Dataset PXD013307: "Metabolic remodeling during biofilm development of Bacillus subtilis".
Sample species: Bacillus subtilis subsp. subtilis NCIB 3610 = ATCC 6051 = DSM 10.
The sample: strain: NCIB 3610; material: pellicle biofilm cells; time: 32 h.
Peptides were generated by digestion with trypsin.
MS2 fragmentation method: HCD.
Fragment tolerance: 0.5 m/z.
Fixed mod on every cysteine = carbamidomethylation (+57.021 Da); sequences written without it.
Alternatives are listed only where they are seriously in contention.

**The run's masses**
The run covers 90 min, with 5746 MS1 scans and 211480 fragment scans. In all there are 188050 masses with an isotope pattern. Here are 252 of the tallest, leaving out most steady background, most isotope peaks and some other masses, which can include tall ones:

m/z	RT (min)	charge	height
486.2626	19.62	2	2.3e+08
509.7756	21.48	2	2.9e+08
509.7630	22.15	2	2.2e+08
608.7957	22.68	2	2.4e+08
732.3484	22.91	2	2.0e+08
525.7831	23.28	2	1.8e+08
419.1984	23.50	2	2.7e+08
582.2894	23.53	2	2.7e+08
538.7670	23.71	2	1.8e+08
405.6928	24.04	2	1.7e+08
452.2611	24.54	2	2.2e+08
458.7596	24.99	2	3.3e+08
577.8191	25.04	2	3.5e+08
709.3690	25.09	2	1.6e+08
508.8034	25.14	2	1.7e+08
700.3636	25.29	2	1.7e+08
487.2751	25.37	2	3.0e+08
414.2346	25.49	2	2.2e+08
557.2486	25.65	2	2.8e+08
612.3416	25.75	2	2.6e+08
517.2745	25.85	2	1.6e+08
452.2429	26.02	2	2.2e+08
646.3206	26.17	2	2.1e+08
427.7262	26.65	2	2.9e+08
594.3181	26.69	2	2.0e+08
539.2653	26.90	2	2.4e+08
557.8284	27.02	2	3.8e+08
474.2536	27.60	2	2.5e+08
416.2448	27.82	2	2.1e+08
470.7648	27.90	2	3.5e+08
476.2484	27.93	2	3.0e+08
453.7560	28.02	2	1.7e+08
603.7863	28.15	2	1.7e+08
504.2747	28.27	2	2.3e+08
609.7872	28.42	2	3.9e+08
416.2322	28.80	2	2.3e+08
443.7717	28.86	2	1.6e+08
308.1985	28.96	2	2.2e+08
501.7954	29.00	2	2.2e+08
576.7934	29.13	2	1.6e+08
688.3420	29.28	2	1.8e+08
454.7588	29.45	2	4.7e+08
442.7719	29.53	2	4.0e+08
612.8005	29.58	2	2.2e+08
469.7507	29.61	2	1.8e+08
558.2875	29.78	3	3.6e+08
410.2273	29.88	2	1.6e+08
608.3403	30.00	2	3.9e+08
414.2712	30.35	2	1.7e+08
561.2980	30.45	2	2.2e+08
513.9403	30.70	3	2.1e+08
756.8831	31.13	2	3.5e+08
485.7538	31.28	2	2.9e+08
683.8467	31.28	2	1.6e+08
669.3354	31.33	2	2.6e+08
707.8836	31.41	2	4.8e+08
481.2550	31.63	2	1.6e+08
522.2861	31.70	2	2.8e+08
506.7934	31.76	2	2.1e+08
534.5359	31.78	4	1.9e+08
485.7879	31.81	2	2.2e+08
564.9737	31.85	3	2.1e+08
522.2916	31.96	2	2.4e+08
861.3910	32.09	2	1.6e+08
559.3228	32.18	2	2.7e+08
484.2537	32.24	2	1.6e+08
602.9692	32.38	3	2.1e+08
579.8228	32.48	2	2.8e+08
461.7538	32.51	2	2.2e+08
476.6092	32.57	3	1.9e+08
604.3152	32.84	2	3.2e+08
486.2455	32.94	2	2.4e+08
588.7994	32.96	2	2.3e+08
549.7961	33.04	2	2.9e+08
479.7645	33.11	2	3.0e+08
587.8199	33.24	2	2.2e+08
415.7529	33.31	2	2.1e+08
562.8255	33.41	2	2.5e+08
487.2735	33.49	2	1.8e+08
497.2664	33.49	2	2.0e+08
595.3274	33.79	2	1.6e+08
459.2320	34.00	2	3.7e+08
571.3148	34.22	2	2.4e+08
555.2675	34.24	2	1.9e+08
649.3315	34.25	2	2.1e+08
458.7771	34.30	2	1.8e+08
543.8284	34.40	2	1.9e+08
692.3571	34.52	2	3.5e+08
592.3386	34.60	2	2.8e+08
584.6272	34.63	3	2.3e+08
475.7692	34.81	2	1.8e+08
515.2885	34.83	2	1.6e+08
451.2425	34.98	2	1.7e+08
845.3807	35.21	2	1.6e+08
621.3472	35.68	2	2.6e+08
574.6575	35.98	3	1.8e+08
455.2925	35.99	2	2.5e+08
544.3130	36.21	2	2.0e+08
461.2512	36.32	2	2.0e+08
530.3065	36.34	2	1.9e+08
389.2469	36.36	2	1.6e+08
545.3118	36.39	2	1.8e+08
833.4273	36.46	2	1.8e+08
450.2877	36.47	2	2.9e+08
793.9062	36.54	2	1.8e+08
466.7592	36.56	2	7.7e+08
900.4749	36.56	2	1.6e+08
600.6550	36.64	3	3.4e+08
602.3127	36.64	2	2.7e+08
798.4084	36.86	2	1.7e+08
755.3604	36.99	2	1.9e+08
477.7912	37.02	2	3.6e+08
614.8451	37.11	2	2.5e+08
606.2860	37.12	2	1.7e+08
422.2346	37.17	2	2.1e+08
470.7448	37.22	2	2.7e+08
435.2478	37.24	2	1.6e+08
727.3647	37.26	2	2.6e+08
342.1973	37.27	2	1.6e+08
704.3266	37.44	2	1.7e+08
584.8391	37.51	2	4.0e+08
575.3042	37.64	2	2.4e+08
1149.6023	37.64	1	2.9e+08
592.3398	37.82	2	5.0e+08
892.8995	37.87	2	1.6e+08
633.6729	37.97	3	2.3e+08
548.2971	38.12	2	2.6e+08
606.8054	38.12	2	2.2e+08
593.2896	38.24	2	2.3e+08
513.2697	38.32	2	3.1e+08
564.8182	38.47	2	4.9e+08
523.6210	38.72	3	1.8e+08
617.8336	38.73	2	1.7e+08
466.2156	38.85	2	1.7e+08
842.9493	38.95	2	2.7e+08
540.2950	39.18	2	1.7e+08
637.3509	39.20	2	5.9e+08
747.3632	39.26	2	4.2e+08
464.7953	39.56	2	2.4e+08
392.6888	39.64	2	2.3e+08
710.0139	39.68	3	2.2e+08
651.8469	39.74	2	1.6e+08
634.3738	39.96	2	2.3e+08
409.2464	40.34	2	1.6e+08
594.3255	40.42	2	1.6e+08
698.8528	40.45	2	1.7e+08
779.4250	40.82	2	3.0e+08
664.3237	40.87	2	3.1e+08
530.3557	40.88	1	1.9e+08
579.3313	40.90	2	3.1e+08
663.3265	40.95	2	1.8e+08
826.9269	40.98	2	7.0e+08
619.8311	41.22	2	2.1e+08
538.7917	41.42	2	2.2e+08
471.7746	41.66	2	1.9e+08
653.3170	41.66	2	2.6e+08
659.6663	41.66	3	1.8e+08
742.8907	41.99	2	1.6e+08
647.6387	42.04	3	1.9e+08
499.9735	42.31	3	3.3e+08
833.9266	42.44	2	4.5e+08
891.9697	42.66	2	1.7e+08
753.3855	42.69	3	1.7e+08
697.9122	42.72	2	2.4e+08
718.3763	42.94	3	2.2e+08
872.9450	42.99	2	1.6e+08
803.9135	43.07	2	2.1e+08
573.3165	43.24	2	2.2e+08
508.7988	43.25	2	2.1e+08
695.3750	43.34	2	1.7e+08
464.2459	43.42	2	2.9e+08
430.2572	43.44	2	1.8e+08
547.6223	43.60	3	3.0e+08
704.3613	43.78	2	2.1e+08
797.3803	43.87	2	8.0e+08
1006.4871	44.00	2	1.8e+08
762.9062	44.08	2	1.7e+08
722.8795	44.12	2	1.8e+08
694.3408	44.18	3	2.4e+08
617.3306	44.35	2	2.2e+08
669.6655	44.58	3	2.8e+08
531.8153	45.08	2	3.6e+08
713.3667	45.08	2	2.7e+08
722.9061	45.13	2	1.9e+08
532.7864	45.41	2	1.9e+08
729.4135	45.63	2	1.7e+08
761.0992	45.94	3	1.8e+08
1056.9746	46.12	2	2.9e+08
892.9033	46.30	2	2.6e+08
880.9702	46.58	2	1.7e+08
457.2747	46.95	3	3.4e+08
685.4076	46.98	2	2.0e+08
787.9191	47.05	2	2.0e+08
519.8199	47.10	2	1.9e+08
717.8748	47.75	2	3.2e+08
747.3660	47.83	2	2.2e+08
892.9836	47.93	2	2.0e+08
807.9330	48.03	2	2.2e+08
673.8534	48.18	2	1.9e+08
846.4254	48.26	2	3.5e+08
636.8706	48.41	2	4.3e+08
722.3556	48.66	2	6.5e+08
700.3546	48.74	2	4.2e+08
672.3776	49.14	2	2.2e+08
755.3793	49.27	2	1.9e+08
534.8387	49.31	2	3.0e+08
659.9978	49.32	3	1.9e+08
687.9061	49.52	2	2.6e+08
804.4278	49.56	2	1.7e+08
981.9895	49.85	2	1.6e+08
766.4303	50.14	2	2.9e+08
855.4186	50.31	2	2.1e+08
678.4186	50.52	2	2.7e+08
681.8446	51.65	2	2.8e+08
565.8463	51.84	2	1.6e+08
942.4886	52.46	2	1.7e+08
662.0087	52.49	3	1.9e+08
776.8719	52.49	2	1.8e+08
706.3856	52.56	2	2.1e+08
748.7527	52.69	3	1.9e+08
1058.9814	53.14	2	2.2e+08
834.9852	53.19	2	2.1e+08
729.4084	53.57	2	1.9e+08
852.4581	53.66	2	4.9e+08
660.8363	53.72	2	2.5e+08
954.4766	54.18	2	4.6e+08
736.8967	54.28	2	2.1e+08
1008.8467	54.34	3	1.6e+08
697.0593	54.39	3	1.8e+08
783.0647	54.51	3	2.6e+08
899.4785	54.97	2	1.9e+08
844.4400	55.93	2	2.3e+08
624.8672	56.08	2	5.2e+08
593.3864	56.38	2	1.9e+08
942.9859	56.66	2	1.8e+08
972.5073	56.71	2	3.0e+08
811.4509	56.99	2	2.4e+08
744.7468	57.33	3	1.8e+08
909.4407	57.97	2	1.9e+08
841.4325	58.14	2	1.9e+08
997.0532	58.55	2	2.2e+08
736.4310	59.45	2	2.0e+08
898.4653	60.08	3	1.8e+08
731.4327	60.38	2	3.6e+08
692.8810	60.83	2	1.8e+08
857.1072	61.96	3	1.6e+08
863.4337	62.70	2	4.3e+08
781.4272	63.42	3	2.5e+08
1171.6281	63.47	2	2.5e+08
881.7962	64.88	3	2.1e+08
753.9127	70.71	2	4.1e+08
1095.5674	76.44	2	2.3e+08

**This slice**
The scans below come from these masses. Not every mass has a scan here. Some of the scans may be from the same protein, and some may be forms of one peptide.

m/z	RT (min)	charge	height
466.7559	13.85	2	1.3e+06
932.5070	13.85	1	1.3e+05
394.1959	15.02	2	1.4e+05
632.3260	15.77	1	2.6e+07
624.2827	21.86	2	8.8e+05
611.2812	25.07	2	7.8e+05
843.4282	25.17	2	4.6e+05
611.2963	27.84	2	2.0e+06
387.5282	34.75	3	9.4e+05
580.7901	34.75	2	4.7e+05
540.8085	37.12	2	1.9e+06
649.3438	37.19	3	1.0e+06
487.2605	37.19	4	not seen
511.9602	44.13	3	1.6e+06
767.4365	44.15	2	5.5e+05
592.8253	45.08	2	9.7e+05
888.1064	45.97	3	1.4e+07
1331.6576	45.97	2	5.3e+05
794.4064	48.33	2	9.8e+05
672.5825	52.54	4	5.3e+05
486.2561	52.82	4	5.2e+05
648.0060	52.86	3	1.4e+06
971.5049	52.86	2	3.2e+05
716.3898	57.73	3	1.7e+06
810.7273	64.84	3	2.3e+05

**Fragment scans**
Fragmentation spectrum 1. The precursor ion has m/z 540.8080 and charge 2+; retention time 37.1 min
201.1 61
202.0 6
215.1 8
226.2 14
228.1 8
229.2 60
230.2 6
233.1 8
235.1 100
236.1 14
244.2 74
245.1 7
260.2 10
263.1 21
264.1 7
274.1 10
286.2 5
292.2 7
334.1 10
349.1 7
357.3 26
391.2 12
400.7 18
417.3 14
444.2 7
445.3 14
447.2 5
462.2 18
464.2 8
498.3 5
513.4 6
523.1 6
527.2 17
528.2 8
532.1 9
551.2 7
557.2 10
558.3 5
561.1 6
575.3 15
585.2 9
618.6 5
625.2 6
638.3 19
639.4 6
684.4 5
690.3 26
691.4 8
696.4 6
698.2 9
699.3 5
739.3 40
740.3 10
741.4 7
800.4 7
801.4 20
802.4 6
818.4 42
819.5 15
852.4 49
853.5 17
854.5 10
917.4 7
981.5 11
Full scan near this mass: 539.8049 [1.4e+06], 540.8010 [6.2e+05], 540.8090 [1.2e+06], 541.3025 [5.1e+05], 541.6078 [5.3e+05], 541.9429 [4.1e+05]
Explained peaks: y2 244.2, y3 357.3, y5 527.2, y6 690.3, y7 818.4, b2 263.1, b3 391.2, y2-H2O 226.2, y7-NH3 801.4, a2 235.1, a6 696.4, y5 13C 528.2, y6 13C 691.4, y7-NH3 13C 802.4
Candidates, best first:
* YVQYGILPK, probability 99%
From: Uncharacterized protein YckD (yckD, P42402)

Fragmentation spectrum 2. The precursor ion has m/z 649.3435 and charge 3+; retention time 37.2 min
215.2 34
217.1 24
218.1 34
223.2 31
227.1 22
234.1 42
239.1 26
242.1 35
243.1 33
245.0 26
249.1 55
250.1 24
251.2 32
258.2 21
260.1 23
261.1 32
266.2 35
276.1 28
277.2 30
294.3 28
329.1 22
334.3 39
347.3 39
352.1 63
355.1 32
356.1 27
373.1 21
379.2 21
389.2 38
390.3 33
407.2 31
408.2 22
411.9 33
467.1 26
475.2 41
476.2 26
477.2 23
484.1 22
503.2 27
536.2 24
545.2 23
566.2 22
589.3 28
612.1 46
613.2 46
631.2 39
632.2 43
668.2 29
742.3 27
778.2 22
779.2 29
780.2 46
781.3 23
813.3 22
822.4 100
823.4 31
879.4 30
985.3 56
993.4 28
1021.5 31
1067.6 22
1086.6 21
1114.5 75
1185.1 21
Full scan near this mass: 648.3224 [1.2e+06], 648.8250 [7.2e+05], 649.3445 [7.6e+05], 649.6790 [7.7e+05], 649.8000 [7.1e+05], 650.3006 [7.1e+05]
Explained peaks: y2 234.1, y3 347.3, y4 475.2, y5 612.1, y7 822.4, y9 1067.6, b2 215.2, b3 352.1, b6^2 355.1, b7 780.2, b8 879.4, b9 993.4, y2-NH3 217.1, y3-H2O 329.1, b7 13C 781.3, y7 13C 823.4
Candidates, best first:
* ITHIEDAVNMPLHQISK, probability 99%
From: Uncharacterized HTH-type transcriptional regulator YdfL (ydfL, P96690)

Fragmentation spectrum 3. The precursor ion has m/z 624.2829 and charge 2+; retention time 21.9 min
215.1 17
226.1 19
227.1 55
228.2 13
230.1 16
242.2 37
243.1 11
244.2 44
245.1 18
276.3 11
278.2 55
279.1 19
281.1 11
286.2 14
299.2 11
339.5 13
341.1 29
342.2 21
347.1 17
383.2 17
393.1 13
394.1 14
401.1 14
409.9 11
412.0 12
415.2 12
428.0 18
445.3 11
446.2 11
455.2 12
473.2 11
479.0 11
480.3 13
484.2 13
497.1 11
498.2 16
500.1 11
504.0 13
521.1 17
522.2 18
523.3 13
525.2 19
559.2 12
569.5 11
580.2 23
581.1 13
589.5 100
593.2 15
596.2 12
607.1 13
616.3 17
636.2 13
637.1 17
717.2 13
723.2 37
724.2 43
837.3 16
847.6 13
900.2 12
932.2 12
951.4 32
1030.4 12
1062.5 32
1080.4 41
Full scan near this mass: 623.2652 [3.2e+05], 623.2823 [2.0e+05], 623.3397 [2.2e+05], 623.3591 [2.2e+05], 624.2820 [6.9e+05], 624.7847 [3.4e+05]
Explained peaks: y2 278.2, y3 393.1, y4 521.1, y5 636.2, y6 723.2, b4 412.0, b5 525.2, b4-H2O 394.1, b8-H2O 837.3
Candidates, best first:
* APENLSDQDMK, probability 99%
From: Ribosomal RNA large subunit methyltransferase H (rlmH, Q45601)

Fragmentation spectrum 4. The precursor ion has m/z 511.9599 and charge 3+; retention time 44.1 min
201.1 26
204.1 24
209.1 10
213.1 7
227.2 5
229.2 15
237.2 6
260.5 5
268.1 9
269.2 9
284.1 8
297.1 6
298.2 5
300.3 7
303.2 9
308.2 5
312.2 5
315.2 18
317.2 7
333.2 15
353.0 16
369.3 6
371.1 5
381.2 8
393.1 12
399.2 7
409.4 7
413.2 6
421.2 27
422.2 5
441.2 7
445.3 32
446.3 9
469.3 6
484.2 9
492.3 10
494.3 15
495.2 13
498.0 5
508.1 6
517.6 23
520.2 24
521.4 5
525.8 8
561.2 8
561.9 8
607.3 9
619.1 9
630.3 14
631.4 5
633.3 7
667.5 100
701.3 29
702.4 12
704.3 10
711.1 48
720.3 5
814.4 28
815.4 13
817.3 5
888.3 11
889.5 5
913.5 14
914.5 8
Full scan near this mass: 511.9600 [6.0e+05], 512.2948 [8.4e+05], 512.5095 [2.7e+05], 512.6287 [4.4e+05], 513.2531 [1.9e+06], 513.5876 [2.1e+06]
Explained peaks: y2 204.1, y3 333.2, y6 630.3, y7 701.3, y8 814.4, y9 913.5, y10^2 525.8, y12^2 619.1, y13^2 667.5, y13^3 445.3, y14^2 711.1, b2 201.1, b4 413.2, b5 484.2, b7 720.3, y3-H2O 315.2, y6 13C 631.4, y7 13C 702.4, y9 13C 914.5
Candidates, best first:
* ISPDAHVIALAIEGK, probability 99%
From: Ribosomal RNA large subunit methyltransferase H (rlmH, Q45601)

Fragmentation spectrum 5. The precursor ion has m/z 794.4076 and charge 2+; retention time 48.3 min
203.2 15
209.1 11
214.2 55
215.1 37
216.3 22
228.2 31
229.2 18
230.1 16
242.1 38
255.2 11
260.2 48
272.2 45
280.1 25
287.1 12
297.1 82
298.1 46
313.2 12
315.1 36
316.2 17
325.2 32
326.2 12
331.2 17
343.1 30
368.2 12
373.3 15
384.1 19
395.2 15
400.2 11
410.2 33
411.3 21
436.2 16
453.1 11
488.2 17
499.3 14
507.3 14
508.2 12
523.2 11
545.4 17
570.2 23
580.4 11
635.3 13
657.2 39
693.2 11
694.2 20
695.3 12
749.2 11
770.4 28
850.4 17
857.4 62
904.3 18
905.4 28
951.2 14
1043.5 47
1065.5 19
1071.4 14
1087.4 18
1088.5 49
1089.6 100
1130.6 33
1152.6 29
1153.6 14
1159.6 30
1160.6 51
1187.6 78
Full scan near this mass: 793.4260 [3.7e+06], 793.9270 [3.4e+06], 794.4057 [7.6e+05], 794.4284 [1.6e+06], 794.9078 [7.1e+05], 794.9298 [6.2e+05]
Explained peaks: y2 260.2, y3 373.3, y4 488.2, y5 635.3, y6 749.2, y7 850.4, y9 1065.5, y10 1152.6, b2 209.1, b4 436.2, b5 523.2, y2-H2O 242.1, a3 280.1, y10 13C 1153.6
Candidates, best first:
* (pyro)-QPVQSNTTNFDILK, probability 90%
From: Cell cycle protein GpsB (gpsB, P0CI74)

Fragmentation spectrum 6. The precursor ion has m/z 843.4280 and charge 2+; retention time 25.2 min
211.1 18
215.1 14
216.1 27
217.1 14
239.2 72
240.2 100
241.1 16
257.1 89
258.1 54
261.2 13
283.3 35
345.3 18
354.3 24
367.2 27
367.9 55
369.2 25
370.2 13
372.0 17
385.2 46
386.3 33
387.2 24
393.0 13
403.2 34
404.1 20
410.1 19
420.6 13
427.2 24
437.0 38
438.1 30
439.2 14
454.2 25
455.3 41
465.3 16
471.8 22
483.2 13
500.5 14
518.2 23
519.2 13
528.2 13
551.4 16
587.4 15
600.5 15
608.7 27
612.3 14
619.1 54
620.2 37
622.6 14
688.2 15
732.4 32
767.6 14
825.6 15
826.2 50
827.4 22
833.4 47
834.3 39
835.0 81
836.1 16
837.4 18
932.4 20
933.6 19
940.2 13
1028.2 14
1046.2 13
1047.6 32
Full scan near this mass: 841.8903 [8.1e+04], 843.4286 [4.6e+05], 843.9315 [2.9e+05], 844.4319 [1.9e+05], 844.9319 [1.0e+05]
Explained peaks: y3 403.2, y4 518.2, y6 732.4, y7 833.4, y8 932.4, b2 257.1, b3 385.2, b2-H2O 239.2, b3-H2O 367.2, b4-H2O 454.2, a6 612.3
Candidates, best first:
* QQQSPANVTLTDQQK, probability 99%
From: Uncharacterized protein YckD (yckD, P42402)

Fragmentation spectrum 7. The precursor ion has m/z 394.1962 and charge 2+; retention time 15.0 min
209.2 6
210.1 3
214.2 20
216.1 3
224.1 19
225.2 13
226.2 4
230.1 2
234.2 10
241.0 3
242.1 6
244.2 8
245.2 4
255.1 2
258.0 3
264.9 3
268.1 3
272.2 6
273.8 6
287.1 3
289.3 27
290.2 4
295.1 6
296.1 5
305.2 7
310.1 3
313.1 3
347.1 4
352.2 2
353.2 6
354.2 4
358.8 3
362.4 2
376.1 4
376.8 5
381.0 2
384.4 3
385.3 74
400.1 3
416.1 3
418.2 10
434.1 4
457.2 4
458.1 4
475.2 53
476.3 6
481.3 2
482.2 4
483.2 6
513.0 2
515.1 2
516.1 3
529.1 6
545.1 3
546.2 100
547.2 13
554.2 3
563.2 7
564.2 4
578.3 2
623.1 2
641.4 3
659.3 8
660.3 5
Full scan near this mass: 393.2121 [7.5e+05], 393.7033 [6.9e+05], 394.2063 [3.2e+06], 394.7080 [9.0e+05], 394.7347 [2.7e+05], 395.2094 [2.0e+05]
Explained peaks: y2 234.2, y3 305.2, b2 225.2, b4 483.2, b6 641.4, precursor-H2O^2 385.3
Candidates, best first:
* (pyro)-QLEEASK, probability 99%
From: Cell cycle protein GpsB (gpsB, P0CI74)

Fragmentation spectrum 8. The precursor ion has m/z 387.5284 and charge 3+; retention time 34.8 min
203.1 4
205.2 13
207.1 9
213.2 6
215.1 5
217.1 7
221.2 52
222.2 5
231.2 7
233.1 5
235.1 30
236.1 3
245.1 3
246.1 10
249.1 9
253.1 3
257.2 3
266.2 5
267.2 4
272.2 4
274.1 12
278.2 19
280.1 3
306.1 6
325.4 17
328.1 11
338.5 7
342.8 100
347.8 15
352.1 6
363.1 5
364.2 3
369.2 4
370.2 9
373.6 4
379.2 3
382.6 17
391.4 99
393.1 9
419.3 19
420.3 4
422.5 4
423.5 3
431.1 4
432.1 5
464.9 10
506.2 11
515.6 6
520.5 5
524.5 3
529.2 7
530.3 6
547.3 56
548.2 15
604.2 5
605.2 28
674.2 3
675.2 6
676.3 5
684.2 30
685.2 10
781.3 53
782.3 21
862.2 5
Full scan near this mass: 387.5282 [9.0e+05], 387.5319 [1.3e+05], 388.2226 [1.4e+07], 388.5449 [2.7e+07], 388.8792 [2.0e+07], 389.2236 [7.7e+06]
Explained peaks: y2 306.1, y3 419.3, y4 547.3, y4^2 274.1, y5 684.2, y5^2 342.8, y6 781.3, y6^2 391.4, y7^2 464.9, b2 233.1, y8-H2O^2 506.2, a2 205.2, a3 352.1, y3 13C 420.3, y4 13C 548.2, y5 13C 685.2, y6 13C 782.3
Candidates, best first:
* MTFPHQLMR, probability 99%
From: Ribosomal RNA large subunit methyltransferase H (rlmH, Q45601)

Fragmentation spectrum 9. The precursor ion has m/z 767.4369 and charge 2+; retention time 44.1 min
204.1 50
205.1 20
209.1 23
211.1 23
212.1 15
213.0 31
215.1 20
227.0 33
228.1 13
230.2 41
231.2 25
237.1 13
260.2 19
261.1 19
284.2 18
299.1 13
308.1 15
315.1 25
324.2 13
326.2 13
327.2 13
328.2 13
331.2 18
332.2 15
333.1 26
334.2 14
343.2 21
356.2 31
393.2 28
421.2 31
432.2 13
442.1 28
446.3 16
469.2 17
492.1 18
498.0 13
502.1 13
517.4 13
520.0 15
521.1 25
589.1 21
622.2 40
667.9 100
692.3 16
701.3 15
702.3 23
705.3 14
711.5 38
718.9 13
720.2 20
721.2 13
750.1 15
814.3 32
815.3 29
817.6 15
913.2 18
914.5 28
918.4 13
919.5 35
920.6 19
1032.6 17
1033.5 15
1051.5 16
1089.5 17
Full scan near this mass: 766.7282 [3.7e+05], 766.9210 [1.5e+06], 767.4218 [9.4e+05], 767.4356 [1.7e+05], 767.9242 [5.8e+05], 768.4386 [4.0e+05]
The same neutral mass as scan 4, at another charge and at about the same time. The peaks in common include scan 4's b7, y2, y3, y7 and y8.
Explained peaks: y2 204.1, y3 333.1, y4 446.3, y5 517.4, y7 701.3, y8 814.3, b7 720.2, y3-H2O 315.1, y10-H2O 1032.6, b7-H2O 702.3
Candidates, best first:
* ISPDAHVIALAIEGK, probability 99%
From: Ribosomal RNA large subunit methyltransferase H (rlmH, Q45601)

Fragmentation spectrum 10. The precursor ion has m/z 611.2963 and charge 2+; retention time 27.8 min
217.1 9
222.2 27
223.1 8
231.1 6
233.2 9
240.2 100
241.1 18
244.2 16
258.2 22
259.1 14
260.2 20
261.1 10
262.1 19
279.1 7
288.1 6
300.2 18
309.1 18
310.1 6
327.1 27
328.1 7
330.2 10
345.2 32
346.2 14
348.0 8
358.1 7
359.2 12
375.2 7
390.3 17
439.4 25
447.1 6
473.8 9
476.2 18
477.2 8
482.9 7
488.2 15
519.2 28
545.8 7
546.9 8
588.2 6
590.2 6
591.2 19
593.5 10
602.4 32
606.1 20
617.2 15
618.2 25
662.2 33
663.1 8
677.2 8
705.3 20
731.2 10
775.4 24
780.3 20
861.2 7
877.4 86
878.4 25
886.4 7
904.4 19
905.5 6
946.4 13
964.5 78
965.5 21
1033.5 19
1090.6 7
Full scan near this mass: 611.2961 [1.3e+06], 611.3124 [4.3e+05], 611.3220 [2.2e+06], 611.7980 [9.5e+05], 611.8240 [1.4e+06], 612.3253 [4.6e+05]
Explained peaks: y2 262.1, y3 375.2, y4 476.2, y5 591.2, y6 662.2, y7 775.4, y8 904.4, y9 1033.5, b4 447.1, y3-NH3 358.1, y8-H2O 886.4, b3-H2O 300.2, precursor-H2O^2 602.4, y4 13C 477.2, y6 13C 663.1, y8 13C 905.5
Candidates, best first:
* TSEELADTIDK, probability 99%
From: Ribosomal RNA large subunit methyltransferase H (rlmH, Q45601)

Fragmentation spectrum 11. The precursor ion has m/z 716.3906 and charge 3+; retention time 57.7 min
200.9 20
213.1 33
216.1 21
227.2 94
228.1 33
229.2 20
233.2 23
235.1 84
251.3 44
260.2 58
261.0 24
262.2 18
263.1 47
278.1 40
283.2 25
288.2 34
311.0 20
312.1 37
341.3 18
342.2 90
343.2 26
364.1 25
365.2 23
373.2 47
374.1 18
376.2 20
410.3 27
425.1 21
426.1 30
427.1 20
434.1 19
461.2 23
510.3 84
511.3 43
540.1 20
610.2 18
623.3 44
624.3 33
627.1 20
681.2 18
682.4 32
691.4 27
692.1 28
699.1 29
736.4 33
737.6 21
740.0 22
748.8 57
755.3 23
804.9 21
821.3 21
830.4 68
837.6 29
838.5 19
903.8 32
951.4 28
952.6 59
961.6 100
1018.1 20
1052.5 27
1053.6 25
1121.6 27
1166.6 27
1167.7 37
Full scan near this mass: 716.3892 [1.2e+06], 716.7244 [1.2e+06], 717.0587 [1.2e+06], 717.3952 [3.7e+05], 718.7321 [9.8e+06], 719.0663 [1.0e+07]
Explained peaks: y2 260.2, y3 373.2, y4 510.3, y5 623.3, y5^2 312.1, y6 736.4, y7 837.6, y8 951.4, y9 1052.5, y10 1166.6, y12^2 691.4, y13^2 748.8, y14^2 830.4, y15^2 903.8, b2 227.2, b3 342.2, a4 or y12^3 461.2, y7 13C 838.5
Candidates, best first:
* LLDFYNSQNTNTLLHLLK, probability 99%
From: Uncharacterized HTH-type transcriptional regulator YdfL (ydfL, P96690)

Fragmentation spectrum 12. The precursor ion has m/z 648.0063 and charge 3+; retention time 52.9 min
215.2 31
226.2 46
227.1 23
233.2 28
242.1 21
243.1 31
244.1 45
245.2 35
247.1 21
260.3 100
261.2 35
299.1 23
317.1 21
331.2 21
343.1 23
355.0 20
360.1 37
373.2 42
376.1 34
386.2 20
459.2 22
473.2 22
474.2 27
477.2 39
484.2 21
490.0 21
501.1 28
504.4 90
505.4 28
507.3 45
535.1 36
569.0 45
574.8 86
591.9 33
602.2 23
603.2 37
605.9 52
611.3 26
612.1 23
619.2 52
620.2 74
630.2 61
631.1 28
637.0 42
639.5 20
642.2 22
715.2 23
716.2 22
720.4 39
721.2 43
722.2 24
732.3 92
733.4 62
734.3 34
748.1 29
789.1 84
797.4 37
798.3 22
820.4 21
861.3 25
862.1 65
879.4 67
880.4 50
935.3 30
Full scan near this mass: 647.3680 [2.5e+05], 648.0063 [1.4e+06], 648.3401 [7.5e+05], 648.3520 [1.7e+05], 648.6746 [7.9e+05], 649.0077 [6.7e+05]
Explained peaks: y2 260.3, y3 373.2, y5 619.2, y6 732.3, y7 879.4, y10^2 611.3, y13^2 797.4, y14^2 861.3, y14^3 574.8, b4 477.2, b6 721.2, b7 820.4, b8 935.3, b10^2 605.9, y2-H2O 242.1, b4-H2O or b8-H2O^2 459.2, y8^2 or y4 504.4, y5-NH3 or y10-H2O^2 602.2, precursor-H2O^3 642.2, b6 13C 722.2
Candidates, best first:
* GYKQEDVDKFLDMIIK, probability 99%
From: Cell cycle protein GpsB (gpsB, P0CI74)

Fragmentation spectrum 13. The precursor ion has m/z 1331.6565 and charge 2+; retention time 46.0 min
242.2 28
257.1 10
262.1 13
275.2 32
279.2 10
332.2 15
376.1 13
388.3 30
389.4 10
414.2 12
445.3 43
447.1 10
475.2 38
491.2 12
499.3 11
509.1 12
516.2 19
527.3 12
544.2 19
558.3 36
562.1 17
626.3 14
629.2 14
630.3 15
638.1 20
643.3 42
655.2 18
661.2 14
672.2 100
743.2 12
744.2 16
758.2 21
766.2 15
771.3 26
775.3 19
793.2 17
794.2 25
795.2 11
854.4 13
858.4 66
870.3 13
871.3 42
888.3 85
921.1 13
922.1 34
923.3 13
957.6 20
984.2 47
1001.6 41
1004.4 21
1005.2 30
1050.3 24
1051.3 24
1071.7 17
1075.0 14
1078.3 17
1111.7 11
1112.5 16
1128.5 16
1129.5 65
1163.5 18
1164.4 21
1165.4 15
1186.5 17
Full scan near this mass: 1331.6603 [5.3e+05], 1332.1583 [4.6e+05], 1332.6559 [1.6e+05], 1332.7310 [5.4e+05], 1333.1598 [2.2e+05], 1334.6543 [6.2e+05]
Explained peaks: y2 275.2, y3 388.3, y4 516.2, y5 629.2, y6 743.2, y9 1128.5, y14^2 871.3, b2 279.2, b4 509.1, b6 793.2, b8 1050.3, b9 1163.5, y2-H2O 257.1, y4-NH3 499.3, y7-H2O 854.4, y9-NH3 1111.7, b4-H2O 491.2, b6-H2O 775.3, y3 13C 389.4
Candidates, best first:
* DYETFHQEIEELQQENLQLKK, probability 99%
From: Cell cycle protein GpsB (gpsB, P0CI74)

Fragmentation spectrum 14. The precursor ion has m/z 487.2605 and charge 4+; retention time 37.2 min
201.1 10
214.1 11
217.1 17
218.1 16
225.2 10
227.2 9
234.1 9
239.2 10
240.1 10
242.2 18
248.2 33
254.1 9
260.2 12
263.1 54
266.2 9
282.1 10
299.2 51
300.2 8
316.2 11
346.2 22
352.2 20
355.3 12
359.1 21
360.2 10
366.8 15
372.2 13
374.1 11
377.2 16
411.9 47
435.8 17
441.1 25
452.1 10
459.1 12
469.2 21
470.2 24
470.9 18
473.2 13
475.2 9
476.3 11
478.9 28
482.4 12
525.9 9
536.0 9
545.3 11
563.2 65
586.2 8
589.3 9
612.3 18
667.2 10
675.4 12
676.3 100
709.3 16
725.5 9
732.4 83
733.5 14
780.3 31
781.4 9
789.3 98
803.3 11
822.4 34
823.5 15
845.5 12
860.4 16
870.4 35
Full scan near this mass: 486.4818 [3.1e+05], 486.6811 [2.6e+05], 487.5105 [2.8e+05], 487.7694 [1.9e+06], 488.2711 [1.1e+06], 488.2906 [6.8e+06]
The same neutral mass as scan 2, at another charge and at about the same time. Recurring here: that scan's b3, b6^2, b7, y2, y4, y5 and y7.
Explained peaks: y2 234.1, y4 475.2, y5 612.3, y6 725.5, y7 822.4, y7^2 411.9, b3 352.2, b6 709.3, b6^2 355.3, b7 780.3, b10^2 563.2, b7 13C 781.4, y7 13C 823.5
Candidates, best first:
* ITHIEDAVNMPLHQISK, probability 99%
From: Uncharacterized HTH-type transcriptional regulator YdfL (ydfL, P96690)

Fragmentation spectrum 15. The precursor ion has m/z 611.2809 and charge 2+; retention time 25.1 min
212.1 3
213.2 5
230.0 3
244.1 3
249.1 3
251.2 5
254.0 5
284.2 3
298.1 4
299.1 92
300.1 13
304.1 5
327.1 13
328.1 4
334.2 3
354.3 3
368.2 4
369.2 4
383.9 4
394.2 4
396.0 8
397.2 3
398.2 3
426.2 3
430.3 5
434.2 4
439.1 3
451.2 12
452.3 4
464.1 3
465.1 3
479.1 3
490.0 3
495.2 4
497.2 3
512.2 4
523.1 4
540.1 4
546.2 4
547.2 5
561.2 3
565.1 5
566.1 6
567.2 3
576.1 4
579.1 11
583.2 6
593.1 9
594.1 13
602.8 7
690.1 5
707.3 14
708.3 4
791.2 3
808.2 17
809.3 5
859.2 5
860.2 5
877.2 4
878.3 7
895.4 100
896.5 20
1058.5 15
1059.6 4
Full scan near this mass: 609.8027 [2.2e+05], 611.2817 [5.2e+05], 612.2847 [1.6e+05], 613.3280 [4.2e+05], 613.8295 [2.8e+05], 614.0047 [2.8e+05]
Explained peaks: y2 304.1, y3 451.2, y4 579.1, y5 707.3, y6 808.2, y7 895.4, y8 1058.5, b2 327.1, y3-NH3 434.2, y4-H2O 561.2, y7-NH3 878.3, b4-H2O 497.2, a2 299.1, y3 13C 452.3, y5 13C 708.3, y6 13C 809.3, y7 13C 896.5, y8 13C 1059.6
Candidates, best first:
* YYSTQQFER, probability 99%
From: Uncharacterized HTH-type transcriptional regulator YdfL (ydfL, P96690)

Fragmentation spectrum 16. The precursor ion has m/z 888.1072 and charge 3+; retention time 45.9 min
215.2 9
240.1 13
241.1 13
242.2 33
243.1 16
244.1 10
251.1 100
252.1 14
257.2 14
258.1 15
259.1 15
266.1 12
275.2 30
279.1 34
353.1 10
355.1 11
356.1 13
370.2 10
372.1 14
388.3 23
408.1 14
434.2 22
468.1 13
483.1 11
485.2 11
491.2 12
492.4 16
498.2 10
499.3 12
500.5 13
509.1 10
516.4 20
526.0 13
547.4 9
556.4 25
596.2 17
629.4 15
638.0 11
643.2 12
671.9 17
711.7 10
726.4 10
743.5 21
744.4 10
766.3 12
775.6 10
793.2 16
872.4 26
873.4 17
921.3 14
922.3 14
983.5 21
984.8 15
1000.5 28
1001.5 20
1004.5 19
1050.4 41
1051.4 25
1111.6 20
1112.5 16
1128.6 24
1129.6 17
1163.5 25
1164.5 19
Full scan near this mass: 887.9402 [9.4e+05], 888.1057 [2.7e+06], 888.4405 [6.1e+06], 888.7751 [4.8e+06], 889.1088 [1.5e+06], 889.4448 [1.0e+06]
The same neutral mass as scan 13, in a different charge state and at about the same time. Shared peaks include scan 13's b8, b9, y2, y3, y4, y5, y6 and y9.
Explained peaks: y2 275.2, y3 388.3, y4 516.4, y5 629.4, y6 743.5, y7 872.4, y8 1000.5, y9 1128.6, y16^2 1004.5, b2 279.1, b3 408.1, b4 509.1, b6 793.2, b7 921.3, b8 1050.4, b8^2 526.0, b9 1163.5, y2-H2O 257.2, y2-NH3 258.1, y4-NH3 499.3, y9-NH3 1111.6, b4-H2O 491.2, a2 251.1, y6 13C 744.4, y7 13C 873.4, y8 13C 1001.5, b8 13C 1051.4, y9-NH3 13C 1112.5, y9 13C 1129.6, b9 13C 1164.5
Candidates, best first:
* DYETFHQEIEELQQENLQLKK, probability 99%
From: Cell cycle protein GpsB (gpsB, P0CI74)

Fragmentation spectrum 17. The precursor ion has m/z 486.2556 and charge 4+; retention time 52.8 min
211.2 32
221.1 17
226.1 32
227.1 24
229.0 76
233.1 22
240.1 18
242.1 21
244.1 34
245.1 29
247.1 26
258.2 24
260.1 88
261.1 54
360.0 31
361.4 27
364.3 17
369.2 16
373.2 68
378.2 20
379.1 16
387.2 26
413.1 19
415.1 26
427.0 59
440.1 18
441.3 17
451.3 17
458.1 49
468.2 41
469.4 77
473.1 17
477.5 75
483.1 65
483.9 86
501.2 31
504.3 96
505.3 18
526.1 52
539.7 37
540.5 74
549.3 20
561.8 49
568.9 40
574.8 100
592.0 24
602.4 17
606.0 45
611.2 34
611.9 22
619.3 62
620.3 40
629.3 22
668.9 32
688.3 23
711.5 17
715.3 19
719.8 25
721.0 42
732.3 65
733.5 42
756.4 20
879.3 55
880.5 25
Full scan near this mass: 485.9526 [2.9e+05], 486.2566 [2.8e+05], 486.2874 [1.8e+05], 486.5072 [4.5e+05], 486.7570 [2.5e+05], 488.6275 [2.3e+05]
Same neutral mass as scan 12, in a different charge state and at about the same time. Recurring here: that scan's b10^2, y2, y3, y5, y6, y7, y10^2 and y14^3.
Explained peaks: y2 260.1, y3 373.2, y5 619.3, y6 732.3, y7 879.3, y10^2 611.2, y11^2 668.9, y14^3 574.8, b2 221.1, b6^2 361.4, b8^2 468.2, b10^2 606.0, b12^2 719.8, y2-H2O 242.1, y6-NH3 715.3, y4 or y8^2 504.3, y9^2 or b14^3 561.8, y7 13C 880.5
Candidates, best first:
* GYKQEDVDKFLDMIIK, probability 99%
From: Cell cycle protein GpsB (gpsB, P0CI74)

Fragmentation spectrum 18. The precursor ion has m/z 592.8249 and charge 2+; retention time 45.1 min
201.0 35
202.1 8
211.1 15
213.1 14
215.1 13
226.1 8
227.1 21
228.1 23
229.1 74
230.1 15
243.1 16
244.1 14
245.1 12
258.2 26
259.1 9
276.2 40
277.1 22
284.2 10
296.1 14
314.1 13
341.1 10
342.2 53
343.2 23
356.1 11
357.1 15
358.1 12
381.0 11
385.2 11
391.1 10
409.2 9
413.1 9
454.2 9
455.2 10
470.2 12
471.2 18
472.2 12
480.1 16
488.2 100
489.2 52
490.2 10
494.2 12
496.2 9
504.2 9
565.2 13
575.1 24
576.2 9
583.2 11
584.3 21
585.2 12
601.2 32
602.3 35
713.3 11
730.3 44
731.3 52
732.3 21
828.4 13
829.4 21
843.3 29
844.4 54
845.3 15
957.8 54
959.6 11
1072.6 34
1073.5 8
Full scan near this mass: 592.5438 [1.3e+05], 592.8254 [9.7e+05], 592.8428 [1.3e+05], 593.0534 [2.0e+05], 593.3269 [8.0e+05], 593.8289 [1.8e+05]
Explained peaks: y2 276.2, y3 391.1, y4 488.2, y5 601.2, y6 730.3, y7 843.3, b2 229.1, b3 342.2, b4 455.2, y4-H2O 470.2, y4-NH3 471.2, y6-NH3 713.3, b2-H2O 211.1, a2 201.0, a3 314.1
Candidates, best first:
* IDIIELPDEK, probability 99%
From: Ribosomal RNA large subunit methyltransferase H (rlmH, Q45601)

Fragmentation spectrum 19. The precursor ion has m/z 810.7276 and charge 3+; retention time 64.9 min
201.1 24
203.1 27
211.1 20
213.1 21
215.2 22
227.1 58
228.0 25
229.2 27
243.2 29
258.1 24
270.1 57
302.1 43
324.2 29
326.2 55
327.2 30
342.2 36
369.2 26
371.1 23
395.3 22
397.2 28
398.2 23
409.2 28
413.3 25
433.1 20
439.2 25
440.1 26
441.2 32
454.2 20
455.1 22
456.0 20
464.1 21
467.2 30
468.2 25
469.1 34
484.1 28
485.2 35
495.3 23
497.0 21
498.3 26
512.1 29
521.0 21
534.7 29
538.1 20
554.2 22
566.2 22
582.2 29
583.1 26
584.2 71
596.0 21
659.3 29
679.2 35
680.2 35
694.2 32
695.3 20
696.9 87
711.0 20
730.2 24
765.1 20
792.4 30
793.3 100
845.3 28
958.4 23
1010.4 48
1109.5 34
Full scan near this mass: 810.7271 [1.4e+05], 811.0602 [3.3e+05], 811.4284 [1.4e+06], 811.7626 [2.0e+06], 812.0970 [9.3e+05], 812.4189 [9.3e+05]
Explained peaks: y3 395.3, y5 659.3, y6 730.2, y7 845.3, y8 958.4, b2 203.1, b3 302.1, b4 433.1, b15^2 793.3
Candidates, best first:
* MAVMPNDTGDLLTLLDATYTM(ox)K, probability 90%
From: 3-dehydroquinate dehydratase (aroD, P35146)

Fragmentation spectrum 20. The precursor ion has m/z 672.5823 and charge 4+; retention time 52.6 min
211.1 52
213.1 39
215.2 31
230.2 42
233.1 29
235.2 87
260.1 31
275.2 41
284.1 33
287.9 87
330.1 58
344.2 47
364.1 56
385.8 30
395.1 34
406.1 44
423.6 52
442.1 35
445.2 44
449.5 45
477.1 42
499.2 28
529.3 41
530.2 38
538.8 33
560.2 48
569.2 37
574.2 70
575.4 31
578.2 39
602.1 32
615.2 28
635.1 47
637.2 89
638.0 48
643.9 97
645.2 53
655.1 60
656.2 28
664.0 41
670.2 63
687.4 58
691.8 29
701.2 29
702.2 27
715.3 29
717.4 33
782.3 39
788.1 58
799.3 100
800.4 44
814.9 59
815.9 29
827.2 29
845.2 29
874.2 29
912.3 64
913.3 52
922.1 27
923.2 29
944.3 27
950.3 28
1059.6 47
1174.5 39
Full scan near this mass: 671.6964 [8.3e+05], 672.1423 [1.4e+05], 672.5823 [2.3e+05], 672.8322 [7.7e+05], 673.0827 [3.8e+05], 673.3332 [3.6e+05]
Explained peaks: no ion series assigned
Candidates, best first: unknown

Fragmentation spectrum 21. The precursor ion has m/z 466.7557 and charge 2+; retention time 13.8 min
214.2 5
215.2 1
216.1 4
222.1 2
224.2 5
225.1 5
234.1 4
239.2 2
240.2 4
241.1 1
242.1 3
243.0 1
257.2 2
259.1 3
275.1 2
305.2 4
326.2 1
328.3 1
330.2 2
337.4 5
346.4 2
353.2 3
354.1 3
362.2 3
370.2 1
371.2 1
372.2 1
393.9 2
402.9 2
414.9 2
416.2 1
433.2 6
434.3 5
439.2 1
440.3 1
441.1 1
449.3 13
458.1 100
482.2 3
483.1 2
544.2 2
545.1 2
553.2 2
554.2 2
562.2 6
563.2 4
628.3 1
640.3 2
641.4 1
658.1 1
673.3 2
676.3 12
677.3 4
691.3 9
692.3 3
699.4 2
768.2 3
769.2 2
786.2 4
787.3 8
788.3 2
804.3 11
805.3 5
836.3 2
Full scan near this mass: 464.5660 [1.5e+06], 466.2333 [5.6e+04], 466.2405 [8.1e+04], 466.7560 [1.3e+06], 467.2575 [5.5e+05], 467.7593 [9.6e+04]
Explained peaks: y2 275.1, y3 362.2, y4 433.2, y5 562.2, y6 691.3, y7 804.3, b2 242.1, y5-NH3 545.1, y6-H2O 673.3, y7-NH3 787.3, b2-H2O 224.2, b3-H2O 353.2, b3-NH3 354.1, b4-H2O 482.2, b7-H2O 768.2, a2 214.2, precursor-H2O^2 458.1, y6 13C 692.3, y7-NH3 13C 788.3, y7 13C 805.3
Candidates, best first:
* QLEEASKK, probability 99%
From: Cell cycle protein GpsB (gpsB, P0CI74)

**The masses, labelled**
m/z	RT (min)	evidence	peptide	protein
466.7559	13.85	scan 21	QLEEASKK	gpsB
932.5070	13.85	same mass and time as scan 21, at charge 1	QLEEASKK	gpsB
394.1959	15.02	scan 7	(pyro)-QLEEASK	gpsB
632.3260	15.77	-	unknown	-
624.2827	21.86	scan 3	APENLSDQDMK	rlmH
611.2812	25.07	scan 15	YYSTQQFER	ydfL
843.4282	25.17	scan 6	QQQSPANVTLTDQQK	yckD
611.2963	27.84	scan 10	TSEELADTIDK	rlmH
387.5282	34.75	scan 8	MTFPHQLMR	rlmH
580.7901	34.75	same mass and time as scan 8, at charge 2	MTFPHQLMR	rlmH
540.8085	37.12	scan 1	YVQYGILPK	yckD
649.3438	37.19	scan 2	ITHIEDAVNMPLHQISK	ydfL
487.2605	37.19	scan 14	ITHIEDAVNMPLHQISK	ydfL
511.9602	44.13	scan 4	ISPDAHVIALAIEGK	rlmH
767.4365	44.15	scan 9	ISPDAHVIALAIEGK	rlmH
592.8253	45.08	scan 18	IDIIELPDEK	rlmH
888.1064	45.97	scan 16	DYETFHQEIEELQQENLQLKK	gpsB
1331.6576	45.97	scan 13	DYETFHQEIEELQQENLQLKK	gpsB
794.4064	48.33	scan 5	(pyro)-QPVQSNTTNFDILK	gpsB
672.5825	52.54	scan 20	unknown	-
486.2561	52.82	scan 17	GYKQEDVDKFLDMIIK	gpsB
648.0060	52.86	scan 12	GYKQEDVDKFLDMIIK	gpsB
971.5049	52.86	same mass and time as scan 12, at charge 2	GYKQEDVDKFLDMIIK	gpsB
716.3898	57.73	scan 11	LLDFYNSQNTNTLLHLLK	ydfL
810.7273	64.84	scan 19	MAVMPNDTGDLLTLLDATYTM(ox)K	aroD

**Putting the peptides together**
- Scans 1 and 6: 2 peptides of Uncharacterized protein YckD (yckD, P42402). These scans cover residues 30-44 and 65-73 of its 110 residues.
- Scans 2, 11, 14 and 15: 3 peptides of Uncharacterized HTH-type transcriptional regulator YdfL (ydfL, P96690). These scans cover residues 43-51, 68-85 and 109-125 of its 270 residues.
- Scans 3, 4, 8, 9, 10 and 18: 5 peptides of Ribosomal RNA large subunit methyltransferase H (rlmH, Q45601). These scans cover residues 33-53, 67-81, 84-94 and 130-138 of its 159 residues.
- Scans 5, 7, 12, 13, 16, 17 and 21: 5 peptides of Cell cycle protein GpsB (gpsB, P0CI74). These scans cover residues 24-82 of its 98 residues.